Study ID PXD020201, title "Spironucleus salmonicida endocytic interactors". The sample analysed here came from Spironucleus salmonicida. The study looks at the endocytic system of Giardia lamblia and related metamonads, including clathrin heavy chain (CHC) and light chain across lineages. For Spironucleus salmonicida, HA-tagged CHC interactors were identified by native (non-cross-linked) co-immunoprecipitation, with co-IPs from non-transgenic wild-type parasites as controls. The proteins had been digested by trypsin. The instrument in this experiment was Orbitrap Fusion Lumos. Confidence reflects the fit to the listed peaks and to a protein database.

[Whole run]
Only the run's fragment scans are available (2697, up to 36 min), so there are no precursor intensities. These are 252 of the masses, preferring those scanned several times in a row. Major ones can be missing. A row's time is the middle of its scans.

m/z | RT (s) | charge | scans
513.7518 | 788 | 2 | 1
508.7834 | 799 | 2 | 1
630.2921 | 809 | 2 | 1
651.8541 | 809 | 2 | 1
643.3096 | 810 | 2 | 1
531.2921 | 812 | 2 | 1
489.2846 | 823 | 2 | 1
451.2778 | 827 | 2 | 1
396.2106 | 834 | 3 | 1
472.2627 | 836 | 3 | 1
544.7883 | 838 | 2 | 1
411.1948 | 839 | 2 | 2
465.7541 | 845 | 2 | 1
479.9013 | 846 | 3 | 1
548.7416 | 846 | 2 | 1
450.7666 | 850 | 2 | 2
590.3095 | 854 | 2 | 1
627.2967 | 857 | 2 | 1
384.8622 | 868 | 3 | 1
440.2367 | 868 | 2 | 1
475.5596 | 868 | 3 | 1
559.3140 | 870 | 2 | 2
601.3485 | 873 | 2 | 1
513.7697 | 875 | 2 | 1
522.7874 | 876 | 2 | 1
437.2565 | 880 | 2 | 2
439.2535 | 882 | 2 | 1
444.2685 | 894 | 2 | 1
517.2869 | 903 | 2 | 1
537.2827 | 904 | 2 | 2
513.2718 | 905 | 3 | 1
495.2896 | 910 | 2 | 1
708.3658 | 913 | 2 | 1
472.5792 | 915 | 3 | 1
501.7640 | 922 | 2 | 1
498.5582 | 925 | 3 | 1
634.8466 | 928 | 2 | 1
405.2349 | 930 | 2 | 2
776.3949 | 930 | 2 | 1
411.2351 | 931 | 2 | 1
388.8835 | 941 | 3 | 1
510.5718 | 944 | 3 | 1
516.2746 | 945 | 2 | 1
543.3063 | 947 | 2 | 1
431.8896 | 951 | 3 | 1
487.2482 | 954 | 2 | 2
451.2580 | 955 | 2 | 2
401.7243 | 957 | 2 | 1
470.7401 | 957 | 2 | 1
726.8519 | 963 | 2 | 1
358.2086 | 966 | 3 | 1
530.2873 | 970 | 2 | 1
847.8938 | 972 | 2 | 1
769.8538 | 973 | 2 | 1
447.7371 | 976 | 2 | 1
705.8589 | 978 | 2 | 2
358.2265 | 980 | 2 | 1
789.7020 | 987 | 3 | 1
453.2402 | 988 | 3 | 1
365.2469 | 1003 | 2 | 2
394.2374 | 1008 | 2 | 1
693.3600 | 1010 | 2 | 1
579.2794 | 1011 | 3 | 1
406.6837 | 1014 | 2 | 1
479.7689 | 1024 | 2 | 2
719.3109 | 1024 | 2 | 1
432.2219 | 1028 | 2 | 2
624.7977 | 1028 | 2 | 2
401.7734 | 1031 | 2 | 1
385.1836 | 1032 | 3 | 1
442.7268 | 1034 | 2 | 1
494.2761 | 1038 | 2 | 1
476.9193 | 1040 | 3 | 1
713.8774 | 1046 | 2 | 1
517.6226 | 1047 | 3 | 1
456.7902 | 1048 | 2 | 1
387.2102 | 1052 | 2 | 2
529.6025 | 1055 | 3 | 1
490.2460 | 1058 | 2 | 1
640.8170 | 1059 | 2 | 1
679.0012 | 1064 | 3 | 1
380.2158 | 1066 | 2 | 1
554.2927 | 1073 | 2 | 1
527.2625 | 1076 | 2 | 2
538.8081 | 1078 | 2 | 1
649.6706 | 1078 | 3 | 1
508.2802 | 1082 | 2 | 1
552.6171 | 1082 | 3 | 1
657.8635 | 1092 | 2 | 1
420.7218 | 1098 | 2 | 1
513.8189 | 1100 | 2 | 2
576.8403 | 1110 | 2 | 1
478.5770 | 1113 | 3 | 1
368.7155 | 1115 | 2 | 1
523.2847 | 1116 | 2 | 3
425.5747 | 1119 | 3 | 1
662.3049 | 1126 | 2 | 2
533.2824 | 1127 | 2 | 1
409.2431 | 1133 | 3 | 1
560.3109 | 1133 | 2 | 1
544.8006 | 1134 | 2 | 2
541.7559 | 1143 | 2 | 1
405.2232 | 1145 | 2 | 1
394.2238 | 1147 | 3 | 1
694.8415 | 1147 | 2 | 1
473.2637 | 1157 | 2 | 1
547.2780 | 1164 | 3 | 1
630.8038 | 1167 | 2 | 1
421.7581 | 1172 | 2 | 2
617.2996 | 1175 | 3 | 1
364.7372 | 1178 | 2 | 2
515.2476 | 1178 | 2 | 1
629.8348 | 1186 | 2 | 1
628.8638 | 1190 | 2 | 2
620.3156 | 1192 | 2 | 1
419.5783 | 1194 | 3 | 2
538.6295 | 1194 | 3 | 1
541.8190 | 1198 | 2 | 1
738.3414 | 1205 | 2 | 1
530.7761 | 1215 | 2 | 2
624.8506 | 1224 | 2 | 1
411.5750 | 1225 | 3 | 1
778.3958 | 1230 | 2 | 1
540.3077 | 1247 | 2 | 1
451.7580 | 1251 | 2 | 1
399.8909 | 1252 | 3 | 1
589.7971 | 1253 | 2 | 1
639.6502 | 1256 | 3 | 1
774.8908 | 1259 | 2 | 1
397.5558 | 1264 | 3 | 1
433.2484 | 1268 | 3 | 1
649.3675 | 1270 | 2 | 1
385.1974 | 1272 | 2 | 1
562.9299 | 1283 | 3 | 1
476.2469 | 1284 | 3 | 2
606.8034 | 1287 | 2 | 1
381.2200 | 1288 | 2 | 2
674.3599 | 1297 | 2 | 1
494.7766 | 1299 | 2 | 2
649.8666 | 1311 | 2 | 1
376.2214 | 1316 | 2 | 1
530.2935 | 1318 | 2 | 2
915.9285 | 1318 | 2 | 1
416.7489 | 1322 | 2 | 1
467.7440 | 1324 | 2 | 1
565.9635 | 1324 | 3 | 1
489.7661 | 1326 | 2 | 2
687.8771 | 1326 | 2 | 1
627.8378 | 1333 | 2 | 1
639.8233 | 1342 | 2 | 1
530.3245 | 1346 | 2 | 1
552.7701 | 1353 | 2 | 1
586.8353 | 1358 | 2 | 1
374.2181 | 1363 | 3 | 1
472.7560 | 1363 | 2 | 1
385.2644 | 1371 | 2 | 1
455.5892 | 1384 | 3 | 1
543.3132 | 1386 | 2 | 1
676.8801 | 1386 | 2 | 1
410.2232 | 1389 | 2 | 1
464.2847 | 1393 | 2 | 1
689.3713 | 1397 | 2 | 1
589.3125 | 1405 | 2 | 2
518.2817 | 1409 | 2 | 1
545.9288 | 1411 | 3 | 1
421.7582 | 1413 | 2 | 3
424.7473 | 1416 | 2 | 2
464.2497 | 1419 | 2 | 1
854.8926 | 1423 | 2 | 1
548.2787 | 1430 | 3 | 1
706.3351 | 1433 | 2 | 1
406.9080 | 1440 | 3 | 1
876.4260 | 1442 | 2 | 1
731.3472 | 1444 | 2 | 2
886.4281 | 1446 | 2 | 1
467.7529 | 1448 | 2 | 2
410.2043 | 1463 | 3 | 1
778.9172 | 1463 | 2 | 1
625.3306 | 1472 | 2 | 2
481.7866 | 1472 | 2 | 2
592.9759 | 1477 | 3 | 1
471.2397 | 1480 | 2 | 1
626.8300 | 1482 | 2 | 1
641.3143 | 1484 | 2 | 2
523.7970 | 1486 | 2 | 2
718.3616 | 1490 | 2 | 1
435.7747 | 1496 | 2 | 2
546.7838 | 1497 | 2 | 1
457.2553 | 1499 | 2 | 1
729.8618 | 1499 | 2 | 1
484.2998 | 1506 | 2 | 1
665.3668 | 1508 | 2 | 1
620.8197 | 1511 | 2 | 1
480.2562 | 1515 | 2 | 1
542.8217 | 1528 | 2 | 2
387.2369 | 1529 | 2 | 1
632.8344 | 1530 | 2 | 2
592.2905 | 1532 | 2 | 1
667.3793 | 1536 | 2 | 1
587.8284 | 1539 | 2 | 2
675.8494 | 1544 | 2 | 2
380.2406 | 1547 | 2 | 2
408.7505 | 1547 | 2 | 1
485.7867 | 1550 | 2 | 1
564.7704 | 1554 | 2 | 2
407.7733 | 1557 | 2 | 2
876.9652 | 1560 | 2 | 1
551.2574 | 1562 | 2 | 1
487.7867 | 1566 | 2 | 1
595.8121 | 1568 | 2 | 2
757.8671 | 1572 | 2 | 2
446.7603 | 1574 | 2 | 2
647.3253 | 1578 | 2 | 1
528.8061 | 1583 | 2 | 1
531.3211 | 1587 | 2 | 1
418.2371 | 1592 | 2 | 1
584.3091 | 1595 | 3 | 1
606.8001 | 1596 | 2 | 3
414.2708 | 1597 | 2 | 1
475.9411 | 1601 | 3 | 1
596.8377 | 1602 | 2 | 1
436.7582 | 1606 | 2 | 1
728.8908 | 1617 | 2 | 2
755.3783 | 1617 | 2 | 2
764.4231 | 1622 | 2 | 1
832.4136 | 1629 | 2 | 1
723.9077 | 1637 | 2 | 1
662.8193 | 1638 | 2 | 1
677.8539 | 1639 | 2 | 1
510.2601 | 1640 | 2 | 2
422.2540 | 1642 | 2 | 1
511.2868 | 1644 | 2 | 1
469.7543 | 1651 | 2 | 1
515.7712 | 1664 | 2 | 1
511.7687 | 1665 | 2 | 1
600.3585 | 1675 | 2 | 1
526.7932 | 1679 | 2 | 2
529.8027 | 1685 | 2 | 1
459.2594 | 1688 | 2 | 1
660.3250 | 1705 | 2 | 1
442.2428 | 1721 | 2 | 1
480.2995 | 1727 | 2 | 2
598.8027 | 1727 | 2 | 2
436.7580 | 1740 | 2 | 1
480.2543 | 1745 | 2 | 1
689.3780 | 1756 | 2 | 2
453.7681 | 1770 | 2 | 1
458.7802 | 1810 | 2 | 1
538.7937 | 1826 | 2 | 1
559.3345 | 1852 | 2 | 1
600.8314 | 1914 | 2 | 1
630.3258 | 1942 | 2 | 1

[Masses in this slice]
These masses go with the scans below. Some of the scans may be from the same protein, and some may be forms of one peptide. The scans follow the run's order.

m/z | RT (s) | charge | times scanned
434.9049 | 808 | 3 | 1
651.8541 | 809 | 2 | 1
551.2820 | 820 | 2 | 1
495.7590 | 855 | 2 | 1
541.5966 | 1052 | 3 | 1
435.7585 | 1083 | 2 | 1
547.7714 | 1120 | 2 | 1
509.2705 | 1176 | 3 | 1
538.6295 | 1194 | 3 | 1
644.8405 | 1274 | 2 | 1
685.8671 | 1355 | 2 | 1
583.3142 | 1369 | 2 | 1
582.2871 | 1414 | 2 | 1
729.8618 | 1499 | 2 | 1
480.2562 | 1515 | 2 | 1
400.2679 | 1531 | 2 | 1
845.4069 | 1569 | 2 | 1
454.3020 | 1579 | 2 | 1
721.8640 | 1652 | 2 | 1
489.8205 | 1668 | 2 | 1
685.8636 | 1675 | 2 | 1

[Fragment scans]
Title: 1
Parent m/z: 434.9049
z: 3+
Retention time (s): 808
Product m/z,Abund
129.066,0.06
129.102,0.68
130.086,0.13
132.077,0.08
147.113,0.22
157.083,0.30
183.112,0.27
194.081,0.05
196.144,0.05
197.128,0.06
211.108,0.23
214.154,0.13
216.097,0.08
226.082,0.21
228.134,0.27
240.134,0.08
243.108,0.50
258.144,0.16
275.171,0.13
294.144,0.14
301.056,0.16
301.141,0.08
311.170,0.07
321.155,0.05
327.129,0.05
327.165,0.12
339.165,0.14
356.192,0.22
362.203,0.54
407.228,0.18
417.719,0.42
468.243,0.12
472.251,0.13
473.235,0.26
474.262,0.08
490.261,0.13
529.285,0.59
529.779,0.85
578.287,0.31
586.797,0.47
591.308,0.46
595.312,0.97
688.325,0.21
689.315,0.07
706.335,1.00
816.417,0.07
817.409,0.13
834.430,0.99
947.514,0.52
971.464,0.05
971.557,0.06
Peak annotations:
mz,ion
129.102,y1-H2O
130.086,y1-NH3
147.113,y1
211.108,b2-NH3
216.097,int(QS)
228.134,b2
243.108,int(NQ)
258.144,y2-NH3
275.171,y2
339.165,b3-NH3
356.192,b3
362.203,y3
407.228,b7(2+)
417.719,y7(2+)
472.251,y4-H2O
473.235,y4-NH3
474.262,y8(2+)
490.261,y4
529.285,y9-H2O(2+)
529.779,y9-NH3(2+)
586.797,y10-NH3(2+)
591.308,y5
595.312,y10(2+)
688.325,y6-H2O
689.315,y6-NH3
706.335,y6
816.417,y7-H2O
817.409,y7-NH3
834.430,y7
947.514,y8
Candidate sequences: {"LNQIKDTQSQK": 0.99}
Source protein: Dynein heavy chain (SS50377_12114, V6LU11)

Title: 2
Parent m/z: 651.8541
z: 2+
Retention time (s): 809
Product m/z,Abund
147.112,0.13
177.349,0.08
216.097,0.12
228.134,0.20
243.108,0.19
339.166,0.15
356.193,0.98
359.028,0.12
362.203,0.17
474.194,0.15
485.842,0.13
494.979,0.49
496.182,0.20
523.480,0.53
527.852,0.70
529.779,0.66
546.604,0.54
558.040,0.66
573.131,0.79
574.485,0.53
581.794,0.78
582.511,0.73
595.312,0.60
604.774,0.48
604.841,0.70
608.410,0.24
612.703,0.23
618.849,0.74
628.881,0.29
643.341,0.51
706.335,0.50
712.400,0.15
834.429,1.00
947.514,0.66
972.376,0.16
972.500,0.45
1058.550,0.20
The same neutral mass as scan 1, in a different charge state and at about the same time. The peaks in common include that scan's b2, b3, y1, y3, y6, y7, y8 and y10(2+).
Peak annotations:
mz,ion
147.112,y1
228.134,b2
339.166,b3-NH3
356.193,b3
362.203,y3
529.779,y9-NH3(2+)
595.312,y10(2+)
643.341,precursor-NH3(2+)
706.335,y6
712.400,b6
834.429,y7
947.514,y8
1058.550,y9-NH3
Candidate sequences: {"LNQIKDTQSQK": 0.99}
Source protein: Dynein heavy chain (SS50377_12114, V6LU11)

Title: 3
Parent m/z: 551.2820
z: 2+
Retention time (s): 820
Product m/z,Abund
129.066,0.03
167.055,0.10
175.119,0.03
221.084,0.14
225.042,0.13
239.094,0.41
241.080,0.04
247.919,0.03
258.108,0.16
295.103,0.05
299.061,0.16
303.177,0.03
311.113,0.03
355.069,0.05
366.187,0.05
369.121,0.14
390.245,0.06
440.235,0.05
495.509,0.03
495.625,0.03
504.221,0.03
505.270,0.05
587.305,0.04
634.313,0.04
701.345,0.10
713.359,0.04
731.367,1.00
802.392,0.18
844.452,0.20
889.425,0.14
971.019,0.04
Peak annotations:
mz,ion
175.119,y1
241.080,b2-NH3
258.108,b2
366.187,y6(2+)
390.245,y3
505.270,y4
634.313,y5
713.359,y6-H2O
731.367,y6
844.452,y7
Candidate sequences: {"EQLPEDSKR": 0.99}
Source protein: Dynein heavy chain (SS50377_12114, V6LU11)

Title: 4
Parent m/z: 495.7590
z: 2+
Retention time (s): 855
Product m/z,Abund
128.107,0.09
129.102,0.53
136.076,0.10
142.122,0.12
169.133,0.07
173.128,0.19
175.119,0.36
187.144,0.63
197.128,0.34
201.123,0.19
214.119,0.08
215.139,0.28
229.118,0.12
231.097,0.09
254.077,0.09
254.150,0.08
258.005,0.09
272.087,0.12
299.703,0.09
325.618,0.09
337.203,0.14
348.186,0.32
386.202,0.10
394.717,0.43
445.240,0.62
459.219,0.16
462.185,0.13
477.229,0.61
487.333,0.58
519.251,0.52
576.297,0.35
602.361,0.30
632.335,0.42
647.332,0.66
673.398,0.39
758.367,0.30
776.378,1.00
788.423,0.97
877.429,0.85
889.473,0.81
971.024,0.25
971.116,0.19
Peak annotations:
mz,ion
129.102,y1-H2O
187.144,a2
197.128,b2-H2O
215.139,b2
348.186,y3
459.219,y4-H2O
477.229,y4
576.297,y5
647.332,y6
758.367,y7-H2O
776.378,y7
877.429,y8
Candidate sequences: {"ITEAVENSK": 0.99}
Source protein: Dynein heavy chain (SS50377_12114, V6LU11)
Probable second peptide in the scan: VTDADAKLR, charge 2, m/z 494.77; its peaks: y1 175.119, b2 201.123, y4 487.333, y5 602.361, y6 673.398, y7 788.423, y8 889.473

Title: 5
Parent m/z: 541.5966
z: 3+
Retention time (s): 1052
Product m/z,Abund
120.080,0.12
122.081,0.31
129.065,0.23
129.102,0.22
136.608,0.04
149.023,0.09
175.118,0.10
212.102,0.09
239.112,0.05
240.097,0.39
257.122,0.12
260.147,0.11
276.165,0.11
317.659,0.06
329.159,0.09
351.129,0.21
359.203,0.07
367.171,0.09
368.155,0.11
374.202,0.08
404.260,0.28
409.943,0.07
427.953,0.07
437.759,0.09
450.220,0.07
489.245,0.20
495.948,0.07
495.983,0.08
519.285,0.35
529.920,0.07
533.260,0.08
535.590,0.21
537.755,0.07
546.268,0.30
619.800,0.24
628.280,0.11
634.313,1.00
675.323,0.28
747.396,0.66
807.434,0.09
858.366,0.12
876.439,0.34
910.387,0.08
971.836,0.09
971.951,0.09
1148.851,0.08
Peak annotations:
mz,ion
120.080,imm. F
175.118,y1
239.112,b2-H2O
240.097,b2-NH3
257.122,b2
260.147,y4(2+)
276.165,y2
317.659,y5(2+)
367.171,b3-H2O
368.155,b3-NH3
374.202,y6(2+)
404.260,y3
489.245,y8(2+)
519.285,y4
535.590,precursor-H2O(3+)
537.755,y9-NH3(2+)
546.268,y9(2+)
619.800,y10(2+)
628.280,b5-H2O
634.313,y5
675.323,y11-NH3(2+)
747.396,y6
858.366,b7-H2O
876.439,y7
Candidate sequences: {"QQQFNTEIDDKTR": 0.99}
Source protein: DNA polymerase (SS50377_17310, V6LQH5)

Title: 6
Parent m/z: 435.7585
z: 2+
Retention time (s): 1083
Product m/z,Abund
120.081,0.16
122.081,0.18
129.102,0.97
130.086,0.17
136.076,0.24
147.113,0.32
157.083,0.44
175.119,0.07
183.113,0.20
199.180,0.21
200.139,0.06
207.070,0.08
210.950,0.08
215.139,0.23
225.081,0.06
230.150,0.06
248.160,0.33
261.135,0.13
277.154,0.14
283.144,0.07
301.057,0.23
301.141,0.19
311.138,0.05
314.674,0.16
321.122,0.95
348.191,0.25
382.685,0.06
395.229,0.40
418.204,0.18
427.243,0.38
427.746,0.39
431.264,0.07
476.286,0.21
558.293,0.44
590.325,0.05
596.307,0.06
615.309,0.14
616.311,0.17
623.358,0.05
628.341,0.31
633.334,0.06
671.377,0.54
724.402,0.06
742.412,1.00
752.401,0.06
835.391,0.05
Peak annotations:
mz,ion
120.081,imm. F
129.102,y1-H2O
130.086,y1-NH3
136.076,imm. Y
147.113,y1
183.113,b2-NH3
200.139,b2
230.150,y2-H2O
248.160,y2
277.154,int(IY)
283.144,int(YF-CO)
311.138,int(YF)
348.191,int(AIY)
395.229,y3
427.243,precursor-NH3(2+)
427.746,precursor-NH3(2+) 13C
476.286,b4
558.293,y4
623.358,b5
671.377,y5
724.402,b6
742.412,y6
Candidate sequences: {"KAIYFTK": 0.99}
Source protein: Dynein heavy chain (SS50377_12114, V6LU11)

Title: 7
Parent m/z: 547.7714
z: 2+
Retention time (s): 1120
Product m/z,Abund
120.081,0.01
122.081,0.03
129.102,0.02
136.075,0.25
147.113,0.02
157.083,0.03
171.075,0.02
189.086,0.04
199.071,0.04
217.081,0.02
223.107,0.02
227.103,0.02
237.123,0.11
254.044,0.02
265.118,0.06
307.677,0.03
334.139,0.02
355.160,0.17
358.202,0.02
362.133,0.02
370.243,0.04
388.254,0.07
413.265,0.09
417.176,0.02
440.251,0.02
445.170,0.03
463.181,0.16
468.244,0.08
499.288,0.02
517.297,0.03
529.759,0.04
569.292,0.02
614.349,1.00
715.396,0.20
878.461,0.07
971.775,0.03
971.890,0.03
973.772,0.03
Peak annotations:
mz,ion
129.102,y1-H2O
136.075,imm. Y
147.113,y1
189.086,a2
199.071,b2-H2O
217.081,b2
227.103,int(PE)
237.123,int(YT-CO)
265.118,int(YT)
307.677,y5(2+)
355.160,int(PEQ)
358.202,y6(2+)
362.133,b3-H2O
370.243,y3-H2O
388.254,y3
463.181,b4-H2O
468.244,int(PEQL)
499.288,y4-H2O
517.297,y4
614.349,y5
715.396,y6
878.461,y7
Candidate sequences: {"ESYTPEQLK": 0.99}
Source protein: V-type proton ATPase subunit a (SS50377_16760, V6LGS4)

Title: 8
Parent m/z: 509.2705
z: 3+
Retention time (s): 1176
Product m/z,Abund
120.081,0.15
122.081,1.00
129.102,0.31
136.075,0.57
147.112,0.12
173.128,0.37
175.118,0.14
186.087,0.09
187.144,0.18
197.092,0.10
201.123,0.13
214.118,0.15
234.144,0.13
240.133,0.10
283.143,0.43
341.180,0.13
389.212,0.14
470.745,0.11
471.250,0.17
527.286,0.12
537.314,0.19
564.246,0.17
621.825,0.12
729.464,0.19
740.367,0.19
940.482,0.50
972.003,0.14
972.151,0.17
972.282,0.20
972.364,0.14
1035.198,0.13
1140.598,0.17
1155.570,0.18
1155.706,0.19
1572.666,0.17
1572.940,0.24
Peak annotations:
mz,ion
129.102,y1-H2O
147.112,y1
197.092,b2-NH3
214.118,b2
389.212,y3
470.745,y8(2+)
471.250,y4-NH3
527.286,y9(2+)
740.367,y6
940.482,y8
1140.598,y10
Candidate sequences: {"VNATSISIDHVNQK": 0.99}
Source protein: V-type proton ATPase subunit a (SS50377_16760, V6LGS4)

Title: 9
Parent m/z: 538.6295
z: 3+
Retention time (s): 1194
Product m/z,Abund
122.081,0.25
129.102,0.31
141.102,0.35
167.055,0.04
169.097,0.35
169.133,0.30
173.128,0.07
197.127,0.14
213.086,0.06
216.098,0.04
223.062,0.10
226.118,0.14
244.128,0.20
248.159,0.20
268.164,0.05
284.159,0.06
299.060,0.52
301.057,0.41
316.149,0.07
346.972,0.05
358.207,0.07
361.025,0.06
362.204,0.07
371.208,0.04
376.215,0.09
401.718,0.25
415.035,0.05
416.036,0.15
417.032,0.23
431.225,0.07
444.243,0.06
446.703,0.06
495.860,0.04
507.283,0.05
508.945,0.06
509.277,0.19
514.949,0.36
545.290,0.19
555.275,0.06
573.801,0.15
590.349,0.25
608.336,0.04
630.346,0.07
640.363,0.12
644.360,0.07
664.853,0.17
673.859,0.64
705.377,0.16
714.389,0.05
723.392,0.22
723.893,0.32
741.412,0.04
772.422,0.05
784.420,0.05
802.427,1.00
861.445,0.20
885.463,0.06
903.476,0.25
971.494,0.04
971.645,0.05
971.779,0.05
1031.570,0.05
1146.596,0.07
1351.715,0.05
Peak annotations:
mz,ion
129.102,y1-H2O
141.102,a2
169.097,b2
169.133,int(PV-CO)
197.127,int(PV)
213.086,int(PD)
244.128,int(DK)
248.159,y2
268.164,b3
284.159,int(PVS)
316.149,int(SLD)
358.207,y3-H2O
376.215,y3
401.718,y7(2+)
444.243,int(SLDK)
507.283,y9-H2O(2+)
514.949,y14(3+)
555.275,int(PDTIQ)
573.801,y10(2+)
590.349,y5
630.346,y11(2+)
640.363,int(PVSLDK)
664.853,y12-H2O(2+)
673.859,y12(2+)
705.377,y6
714.389,y13-H2O(2+)
723.392,y13(2+)
723.893,y13(2+) 13C
784.420,y7-H2O
802.427,y7
885.463,y8-H2O
903.476,y8
1031.570,y9
1146.596,y10
Candidate sequences: {"APVSLDKTPDTIQTK": 0.99}
Source protein: Dynein heavy chain (SS50377_12114, V6LU11)

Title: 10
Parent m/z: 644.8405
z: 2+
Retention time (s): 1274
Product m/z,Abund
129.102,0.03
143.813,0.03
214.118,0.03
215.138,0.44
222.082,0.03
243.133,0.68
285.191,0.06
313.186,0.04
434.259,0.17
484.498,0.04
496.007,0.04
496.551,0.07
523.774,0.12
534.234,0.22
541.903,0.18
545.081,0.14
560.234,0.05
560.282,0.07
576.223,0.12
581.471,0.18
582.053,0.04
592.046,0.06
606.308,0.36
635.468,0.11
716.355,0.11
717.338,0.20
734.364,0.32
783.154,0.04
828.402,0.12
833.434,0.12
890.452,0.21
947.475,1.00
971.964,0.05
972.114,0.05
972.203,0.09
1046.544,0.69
Peak annotations:
mz,ion
129.102,y1-H2O
214.118,int(VGG)
215.138,a2
243.133,b2
313.186,int(VGGV)
434.259,y4
523.774,y11(2+)
606.308,y6
716.355,y7-H2O
717.338,y7-NH3
734.364,y7
833.434,y8
890.452,y9
947.475,y10
1046.544,y11
Candidate sequences: {"LEVGGVQGDSLSK": 0.99}
Source protein: Dynein heavy chain (SS50377_12114, V6LU11)

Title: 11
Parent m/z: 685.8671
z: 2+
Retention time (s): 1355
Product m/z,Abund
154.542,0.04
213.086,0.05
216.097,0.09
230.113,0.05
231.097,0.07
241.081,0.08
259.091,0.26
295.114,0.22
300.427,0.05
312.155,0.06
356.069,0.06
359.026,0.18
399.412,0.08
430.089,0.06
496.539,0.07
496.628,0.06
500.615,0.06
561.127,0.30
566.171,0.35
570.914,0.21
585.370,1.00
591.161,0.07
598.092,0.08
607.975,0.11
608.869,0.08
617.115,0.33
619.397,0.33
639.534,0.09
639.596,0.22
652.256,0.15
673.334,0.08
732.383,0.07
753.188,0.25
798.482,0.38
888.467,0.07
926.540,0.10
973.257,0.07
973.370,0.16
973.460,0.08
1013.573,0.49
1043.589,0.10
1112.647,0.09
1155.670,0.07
Peak annotations:
mz,ion
231.097,a2
241.081,b2-H2O
259.091,b2
585.370,y5
798.482,y7
926.540,y8
1013.573,y9
1112.647,y10
Candidate sequences: {"EEVSQNVPLTVR": 0.90}
Source protein: Dynein heavy chain (SS50377_12114, V6LU11)

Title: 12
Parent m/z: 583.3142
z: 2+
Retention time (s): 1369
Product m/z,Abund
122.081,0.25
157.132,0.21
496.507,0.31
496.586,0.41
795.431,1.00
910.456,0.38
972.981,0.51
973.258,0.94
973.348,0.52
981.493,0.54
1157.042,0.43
Peak annotations:
mz,ion
157.132,a2
795.431,y6
910.456,y7
981.493,y8
Candidate sequences: {"ALADYLDTKR": 0.90}
Source protein: Dynein heavy chain (SS50377_12114, V6LU11)

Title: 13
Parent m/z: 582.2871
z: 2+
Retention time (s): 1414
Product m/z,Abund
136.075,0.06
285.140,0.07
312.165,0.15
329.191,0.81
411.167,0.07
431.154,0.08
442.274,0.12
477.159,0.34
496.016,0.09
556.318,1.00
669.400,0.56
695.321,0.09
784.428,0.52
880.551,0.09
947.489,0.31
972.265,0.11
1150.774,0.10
Peak annotations:
mz,ion
136.075,imm. Y
312.165,y3-NH3
329.191,y3
442.274,y4
477.159,b4-H2O
556.318,y5
669.400,y6
784.428,y7
947.489,y8
Candidate sequences: {"ESYDINIPGR": 0.99}
Source protein: DNA polymerase (SS50377_17310, V6LQH5)

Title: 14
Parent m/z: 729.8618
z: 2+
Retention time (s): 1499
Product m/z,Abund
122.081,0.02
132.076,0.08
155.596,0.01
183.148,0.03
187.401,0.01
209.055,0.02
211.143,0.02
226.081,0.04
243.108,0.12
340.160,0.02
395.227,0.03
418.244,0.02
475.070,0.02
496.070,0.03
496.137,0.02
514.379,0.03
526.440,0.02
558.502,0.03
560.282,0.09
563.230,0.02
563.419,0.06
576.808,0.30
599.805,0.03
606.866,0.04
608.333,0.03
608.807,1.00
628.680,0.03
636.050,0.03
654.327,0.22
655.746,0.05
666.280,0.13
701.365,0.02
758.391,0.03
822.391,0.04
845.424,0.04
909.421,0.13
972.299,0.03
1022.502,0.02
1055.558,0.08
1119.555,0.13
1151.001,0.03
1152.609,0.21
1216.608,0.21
Peak annotations:
mz,ion
183.148,int(PL-CO)
211.143,int(PL)
226.081,b2-NH3
243.108,b2
340.160,b3
395.227,int(PPLS)
560.282,y10(2+)
576.808,y11-CH4SO(2+)
599.805,y11-H2O(2+)
608.807,y11(2+)
701.365,y6-CH4SO
758.391,y7-CH4SO
822.391,y7
845.424,y8-CH4SO
909.421,y8
1022.502,y9
1055.558,y10-CH4SO
1119.555,y10
1152.609,y11-CH4SO
1216.608,y11
Candidate sequences: {"NQPPLSGAVM(ox)WSR": 0.90}
Source protein: Dynein heavy chain (SS50377_12114, V6LU11)

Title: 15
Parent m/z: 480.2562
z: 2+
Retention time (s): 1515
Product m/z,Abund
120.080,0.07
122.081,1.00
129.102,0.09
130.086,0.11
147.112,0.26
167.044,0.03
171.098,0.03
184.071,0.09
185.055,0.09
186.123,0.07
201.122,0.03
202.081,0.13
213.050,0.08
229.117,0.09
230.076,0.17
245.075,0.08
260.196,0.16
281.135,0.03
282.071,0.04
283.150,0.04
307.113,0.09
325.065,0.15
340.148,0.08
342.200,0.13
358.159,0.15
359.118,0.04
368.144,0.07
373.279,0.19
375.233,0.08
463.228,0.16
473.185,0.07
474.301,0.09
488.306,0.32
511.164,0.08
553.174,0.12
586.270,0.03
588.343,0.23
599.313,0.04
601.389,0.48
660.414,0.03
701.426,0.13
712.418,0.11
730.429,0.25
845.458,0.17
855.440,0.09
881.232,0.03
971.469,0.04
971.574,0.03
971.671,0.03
Peak annotations:
mz,ion
129.102,y1-H2O
130.086,y1-NH3
147.112,y1
202.081,a2
213.050,b2-NH3
230.076,b2
260.196,y2
340.148,int(DEL-H2O)
342.200,int(LDL)
358.159,int(DEL)
359.118,b3
373.279,y3
473.185,int(DELD)
488.306,y4
601.389,y5
712.418,y6-H2O
730.429,y6
845.458,y7
Candidate sequences: {"NDELDLIK": 0.99}
Source protein: Dynein heavy chain (SS50377_12114, V6LU11)

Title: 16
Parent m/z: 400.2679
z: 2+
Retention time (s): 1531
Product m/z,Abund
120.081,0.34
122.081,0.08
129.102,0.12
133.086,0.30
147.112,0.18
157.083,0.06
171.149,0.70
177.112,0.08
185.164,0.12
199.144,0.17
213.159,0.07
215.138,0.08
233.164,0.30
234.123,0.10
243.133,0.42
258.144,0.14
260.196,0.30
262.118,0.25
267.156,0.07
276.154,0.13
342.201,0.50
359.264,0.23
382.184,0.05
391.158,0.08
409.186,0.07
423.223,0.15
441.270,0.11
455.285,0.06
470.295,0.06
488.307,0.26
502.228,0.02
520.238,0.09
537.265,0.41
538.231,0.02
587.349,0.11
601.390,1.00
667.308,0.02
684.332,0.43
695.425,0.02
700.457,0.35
Peak annotations:
mz,ion
129.102,y1-H2O
147.112,y1
171.149,a2
185.164,int(VI-CO)
199.144,b2
213.159,int(VI)
215.138,int(IE-CO)
243.133,int(IE)
260.196,y2
342.201,int(VIE)
359.264,y3
441.270,b4
455.285,int(IEVL)
470.295,y4-H2O
488.307,y4
601.390,y5
700.457,y6
Candidate sequences: {"VVIEVLK": 0.99}
Source protein: Dynein heavy chain (SS50377_12114, V6LU11)

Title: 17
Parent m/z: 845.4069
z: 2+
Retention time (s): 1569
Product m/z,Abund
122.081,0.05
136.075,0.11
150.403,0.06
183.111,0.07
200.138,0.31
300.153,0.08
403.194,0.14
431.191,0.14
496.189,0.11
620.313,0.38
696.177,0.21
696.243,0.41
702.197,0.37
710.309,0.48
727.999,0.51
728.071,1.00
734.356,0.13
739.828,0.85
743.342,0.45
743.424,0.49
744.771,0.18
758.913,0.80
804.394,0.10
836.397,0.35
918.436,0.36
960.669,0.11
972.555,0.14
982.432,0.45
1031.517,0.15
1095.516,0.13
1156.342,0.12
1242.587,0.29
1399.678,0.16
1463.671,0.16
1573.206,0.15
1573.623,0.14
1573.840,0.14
Peak annotations:
mz,ion
136.075,imm. Y
200.138,a2
431.191,b4-NH3
620.313,y6
734.356,y7
836.397,precursor-H2O(2+)
918.436,y9-CH4SO
982.432,y9
1031.517,y10-CH4SO
1095.516,y10
1242.587,y11
Candidate sequences: {"QVGYFITM(ox)NPGYAGR": 0.90}
Source protein: Dynein heavy chain (SS50377_12114, V6LU11)

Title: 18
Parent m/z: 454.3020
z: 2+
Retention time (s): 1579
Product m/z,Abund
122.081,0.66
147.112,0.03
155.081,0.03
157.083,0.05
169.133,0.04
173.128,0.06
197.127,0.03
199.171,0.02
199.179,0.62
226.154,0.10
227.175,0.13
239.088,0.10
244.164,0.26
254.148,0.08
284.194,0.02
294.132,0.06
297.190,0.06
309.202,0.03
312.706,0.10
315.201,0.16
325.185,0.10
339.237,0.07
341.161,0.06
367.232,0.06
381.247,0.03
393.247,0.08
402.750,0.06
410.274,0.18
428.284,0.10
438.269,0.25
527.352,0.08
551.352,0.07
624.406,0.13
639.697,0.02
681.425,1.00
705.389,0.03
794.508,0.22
Peak annotations:
mz,ion
147.112,y1
155.081,int(GP)
169.133,int(PV-CO)
197.127,int(PV)
199.179,a2
226.154,y2-H2O
227.175,b2
244.164,y2
254.148,int(GPV)
284.194,b3
297.190,y3-H2O
312.706,y6(2+)
315.201,y3
367.232,int(LGPV)
381.247,b4
410.274,y4-H2O
428.284,y4
527.352,y5
624.406,y6
681.425,y7
794.508,y8
Candidate sequences: {"LLGPVLAPK": 0.99}
Source protein: DNA polymerase (SS50377_17310, V6LQH5)

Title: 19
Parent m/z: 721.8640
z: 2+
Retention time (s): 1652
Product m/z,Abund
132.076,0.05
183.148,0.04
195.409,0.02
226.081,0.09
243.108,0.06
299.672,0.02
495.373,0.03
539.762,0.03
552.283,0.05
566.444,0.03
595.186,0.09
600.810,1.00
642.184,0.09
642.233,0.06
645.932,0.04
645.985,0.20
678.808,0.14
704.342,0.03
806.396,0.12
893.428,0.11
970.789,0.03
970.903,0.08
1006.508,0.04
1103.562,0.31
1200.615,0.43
Against scan 14, the neutral mass is about 16.00 Da lighter. Shared peaks include that scan's b2. Shifted by that mass, divided by the ion's charge: that scan's y7 to 806.396, y8 to 893.428, y9 to 1006.508, y10 to 1103.562, y10(2+) to 552.283.
Peak annotations:
mz,ion
226.081,b2-NH3
243.108,b2
552.283,y10(2+)
600.810,y11(2+)
806.396,y7
893.428,y8
1006.508,y9
1103.562,y10
1200.615,y11
Candidate sequences: {"NQPPLSGAVMWSR": 0.90}
Source protein: Dynein heavy chain (SS50377_12114, V6LU11)

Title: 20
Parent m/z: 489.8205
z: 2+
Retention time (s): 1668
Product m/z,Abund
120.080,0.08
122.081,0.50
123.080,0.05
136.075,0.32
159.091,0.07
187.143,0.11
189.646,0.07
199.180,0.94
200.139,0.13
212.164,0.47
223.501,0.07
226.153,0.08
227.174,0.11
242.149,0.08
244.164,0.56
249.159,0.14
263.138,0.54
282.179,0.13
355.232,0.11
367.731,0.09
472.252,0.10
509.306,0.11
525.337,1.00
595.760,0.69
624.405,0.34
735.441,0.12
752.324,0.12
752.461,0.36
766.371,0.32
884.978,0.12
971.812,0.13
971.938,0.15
Peak annotations:
mz,ion
199.180,a2
226.153,y2-H2O
227.174,b2
242.149,int(IQ)
244.164,y2
282.179,int(PAL)
355.232,b3
525.337,y5
624.405,y6
735.441,y7-NH3
752.461,y7
Candidate sequences: {"LIQVPALPK": 0.99}
Source protein: Uncharacterized protein (SS50377_10555, V6M7C0)

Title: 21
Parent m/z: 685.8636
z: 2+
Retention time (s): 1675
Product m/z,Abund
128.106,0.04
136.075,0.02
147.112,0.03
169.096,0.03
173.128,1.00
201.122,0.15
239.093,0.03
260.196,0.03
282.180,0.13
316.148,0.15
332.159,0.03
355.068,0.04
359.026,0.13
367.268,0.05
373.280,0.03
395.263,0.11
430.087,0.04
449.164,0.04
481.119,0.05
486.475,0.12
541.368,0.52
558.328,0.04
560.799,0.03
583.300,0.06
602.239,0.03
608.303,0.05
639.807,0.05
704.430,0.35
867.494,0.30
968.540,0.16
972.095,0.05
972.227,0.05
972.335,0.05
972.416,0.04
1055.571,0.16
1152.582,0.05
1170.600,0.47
Peak annotations:
mz,ion
136.075,imm. Y
147.112,y1
169.096,int(PA)
173.128,a2
201.122,b2
260.196,y2
282.180,int(PAL)
316.148,b3
332.159,int(YPA)
373.280,y3
395.263,int(PALI)
541.368,y5
704.430,y6
867.494,y7
968.540,y8
1055.571,y9
1152.582,y10-H2O
1170.600,y10
Candidate sequences: {"SIDSTYYPALIK": 0.99}
Source protein: Dynein heavy chain (SS50377_12114, V6LU11)

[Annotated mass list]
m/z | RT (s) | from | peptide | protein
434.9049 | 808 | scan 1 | LNQIKDTQSQK | Dynein heavy chain (V6LU11)
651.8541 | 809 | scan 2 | LNQIKDTQSQK | Dynein heavy chain (V6LU11)
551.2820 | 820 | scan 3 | EQLPEDSKR | Dynein heavy chain (V6LU11)
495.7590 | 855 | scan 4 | ITEAVENSK | Dynein heavy chain (V6LU11)
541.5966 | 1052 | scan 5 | QQQFNTEIDDKTR | DNA polymerase (V6LQH5)
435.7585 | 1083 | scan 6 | KAIYFTK | Dynein heavy chain (V6LU11)
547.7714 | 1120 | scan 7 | ESYTPEQLK | V-type proton ATPase subunit a (V6LGS4)
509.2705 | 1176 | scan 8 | VNATSISIDHVNQK | V-type proton ATPase subunit a (V6LGS4)
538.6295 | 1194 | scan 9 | APVSLDKTPDTIQTK | Dynein heavy chain (V6LU11)
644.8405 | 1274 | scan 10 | LEVGGVQGDSLSK | Dynein heavy chain (V6LU11)
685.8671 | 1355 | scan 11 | EEVSQNVPLTVR | Dynein heavy chain (V6LU11)
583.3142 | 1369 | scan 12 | ALADYLDTKR | Dynein heavy chain (V6LU11)
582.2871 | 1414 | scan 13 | ESYDINIPGR | DNA polymerase (V6LQH5)
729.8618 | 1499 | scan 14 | NQPPLSGAVM(ox)WSR | Dynein heavy chain (V6LU11)
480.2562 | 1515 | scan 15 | NDELDLIK | Dynein heavy chain (V6LU11)
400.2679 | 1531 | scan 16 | VVIEVLK | Dynein heavy chain (V6LU11)
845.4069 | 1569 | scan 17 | QVGYFITM(ox)NPGYAGR | Dynein heavy chain (V6LU11)
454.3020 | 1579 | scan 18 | LLGPVLAPK | DNA polymerase (V6LQH5)
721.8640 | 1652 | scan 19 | NQPPLSGAVMWSR | Dynein heavy chain (V6LU11)
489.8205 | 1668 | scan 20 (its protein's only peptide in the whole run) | LIQVPALPK | Uncharacterized protein (V6M7C0) (rests on one peptide)
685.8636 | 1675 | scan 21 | SIDSTYYPALIK | Dynein heavy chain (V6LU11)

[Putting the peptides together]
- Scans 1, 2, 3, 4, 6, 9, 10, 11, 12, 14, 15, 16, 17, 19 and 21: 13 peptides of Dynein heavy chain (SS50377_12114, V6LU11). These scans cover residues 76-82, 265-283, 539-551, 671-683, 782-789, 933-967, 1265-1276, 1757-1765, 1812-1821 and 2193-2207 of its 2296 residues.
- Scans 5, 13 and 18: 3 peptides of DNA polymerase (SS50377_17310, V6LQH5). These scans cover residues 125-137, 318-327 and 877-885 of its 1021 residues.
- Scans 7 and 8: 2 peptides of V-type proton ATPase subunit a (SS50377_16760, V6LGS4). These scans cover residues 136-149 and 339-347 of its 792 residues.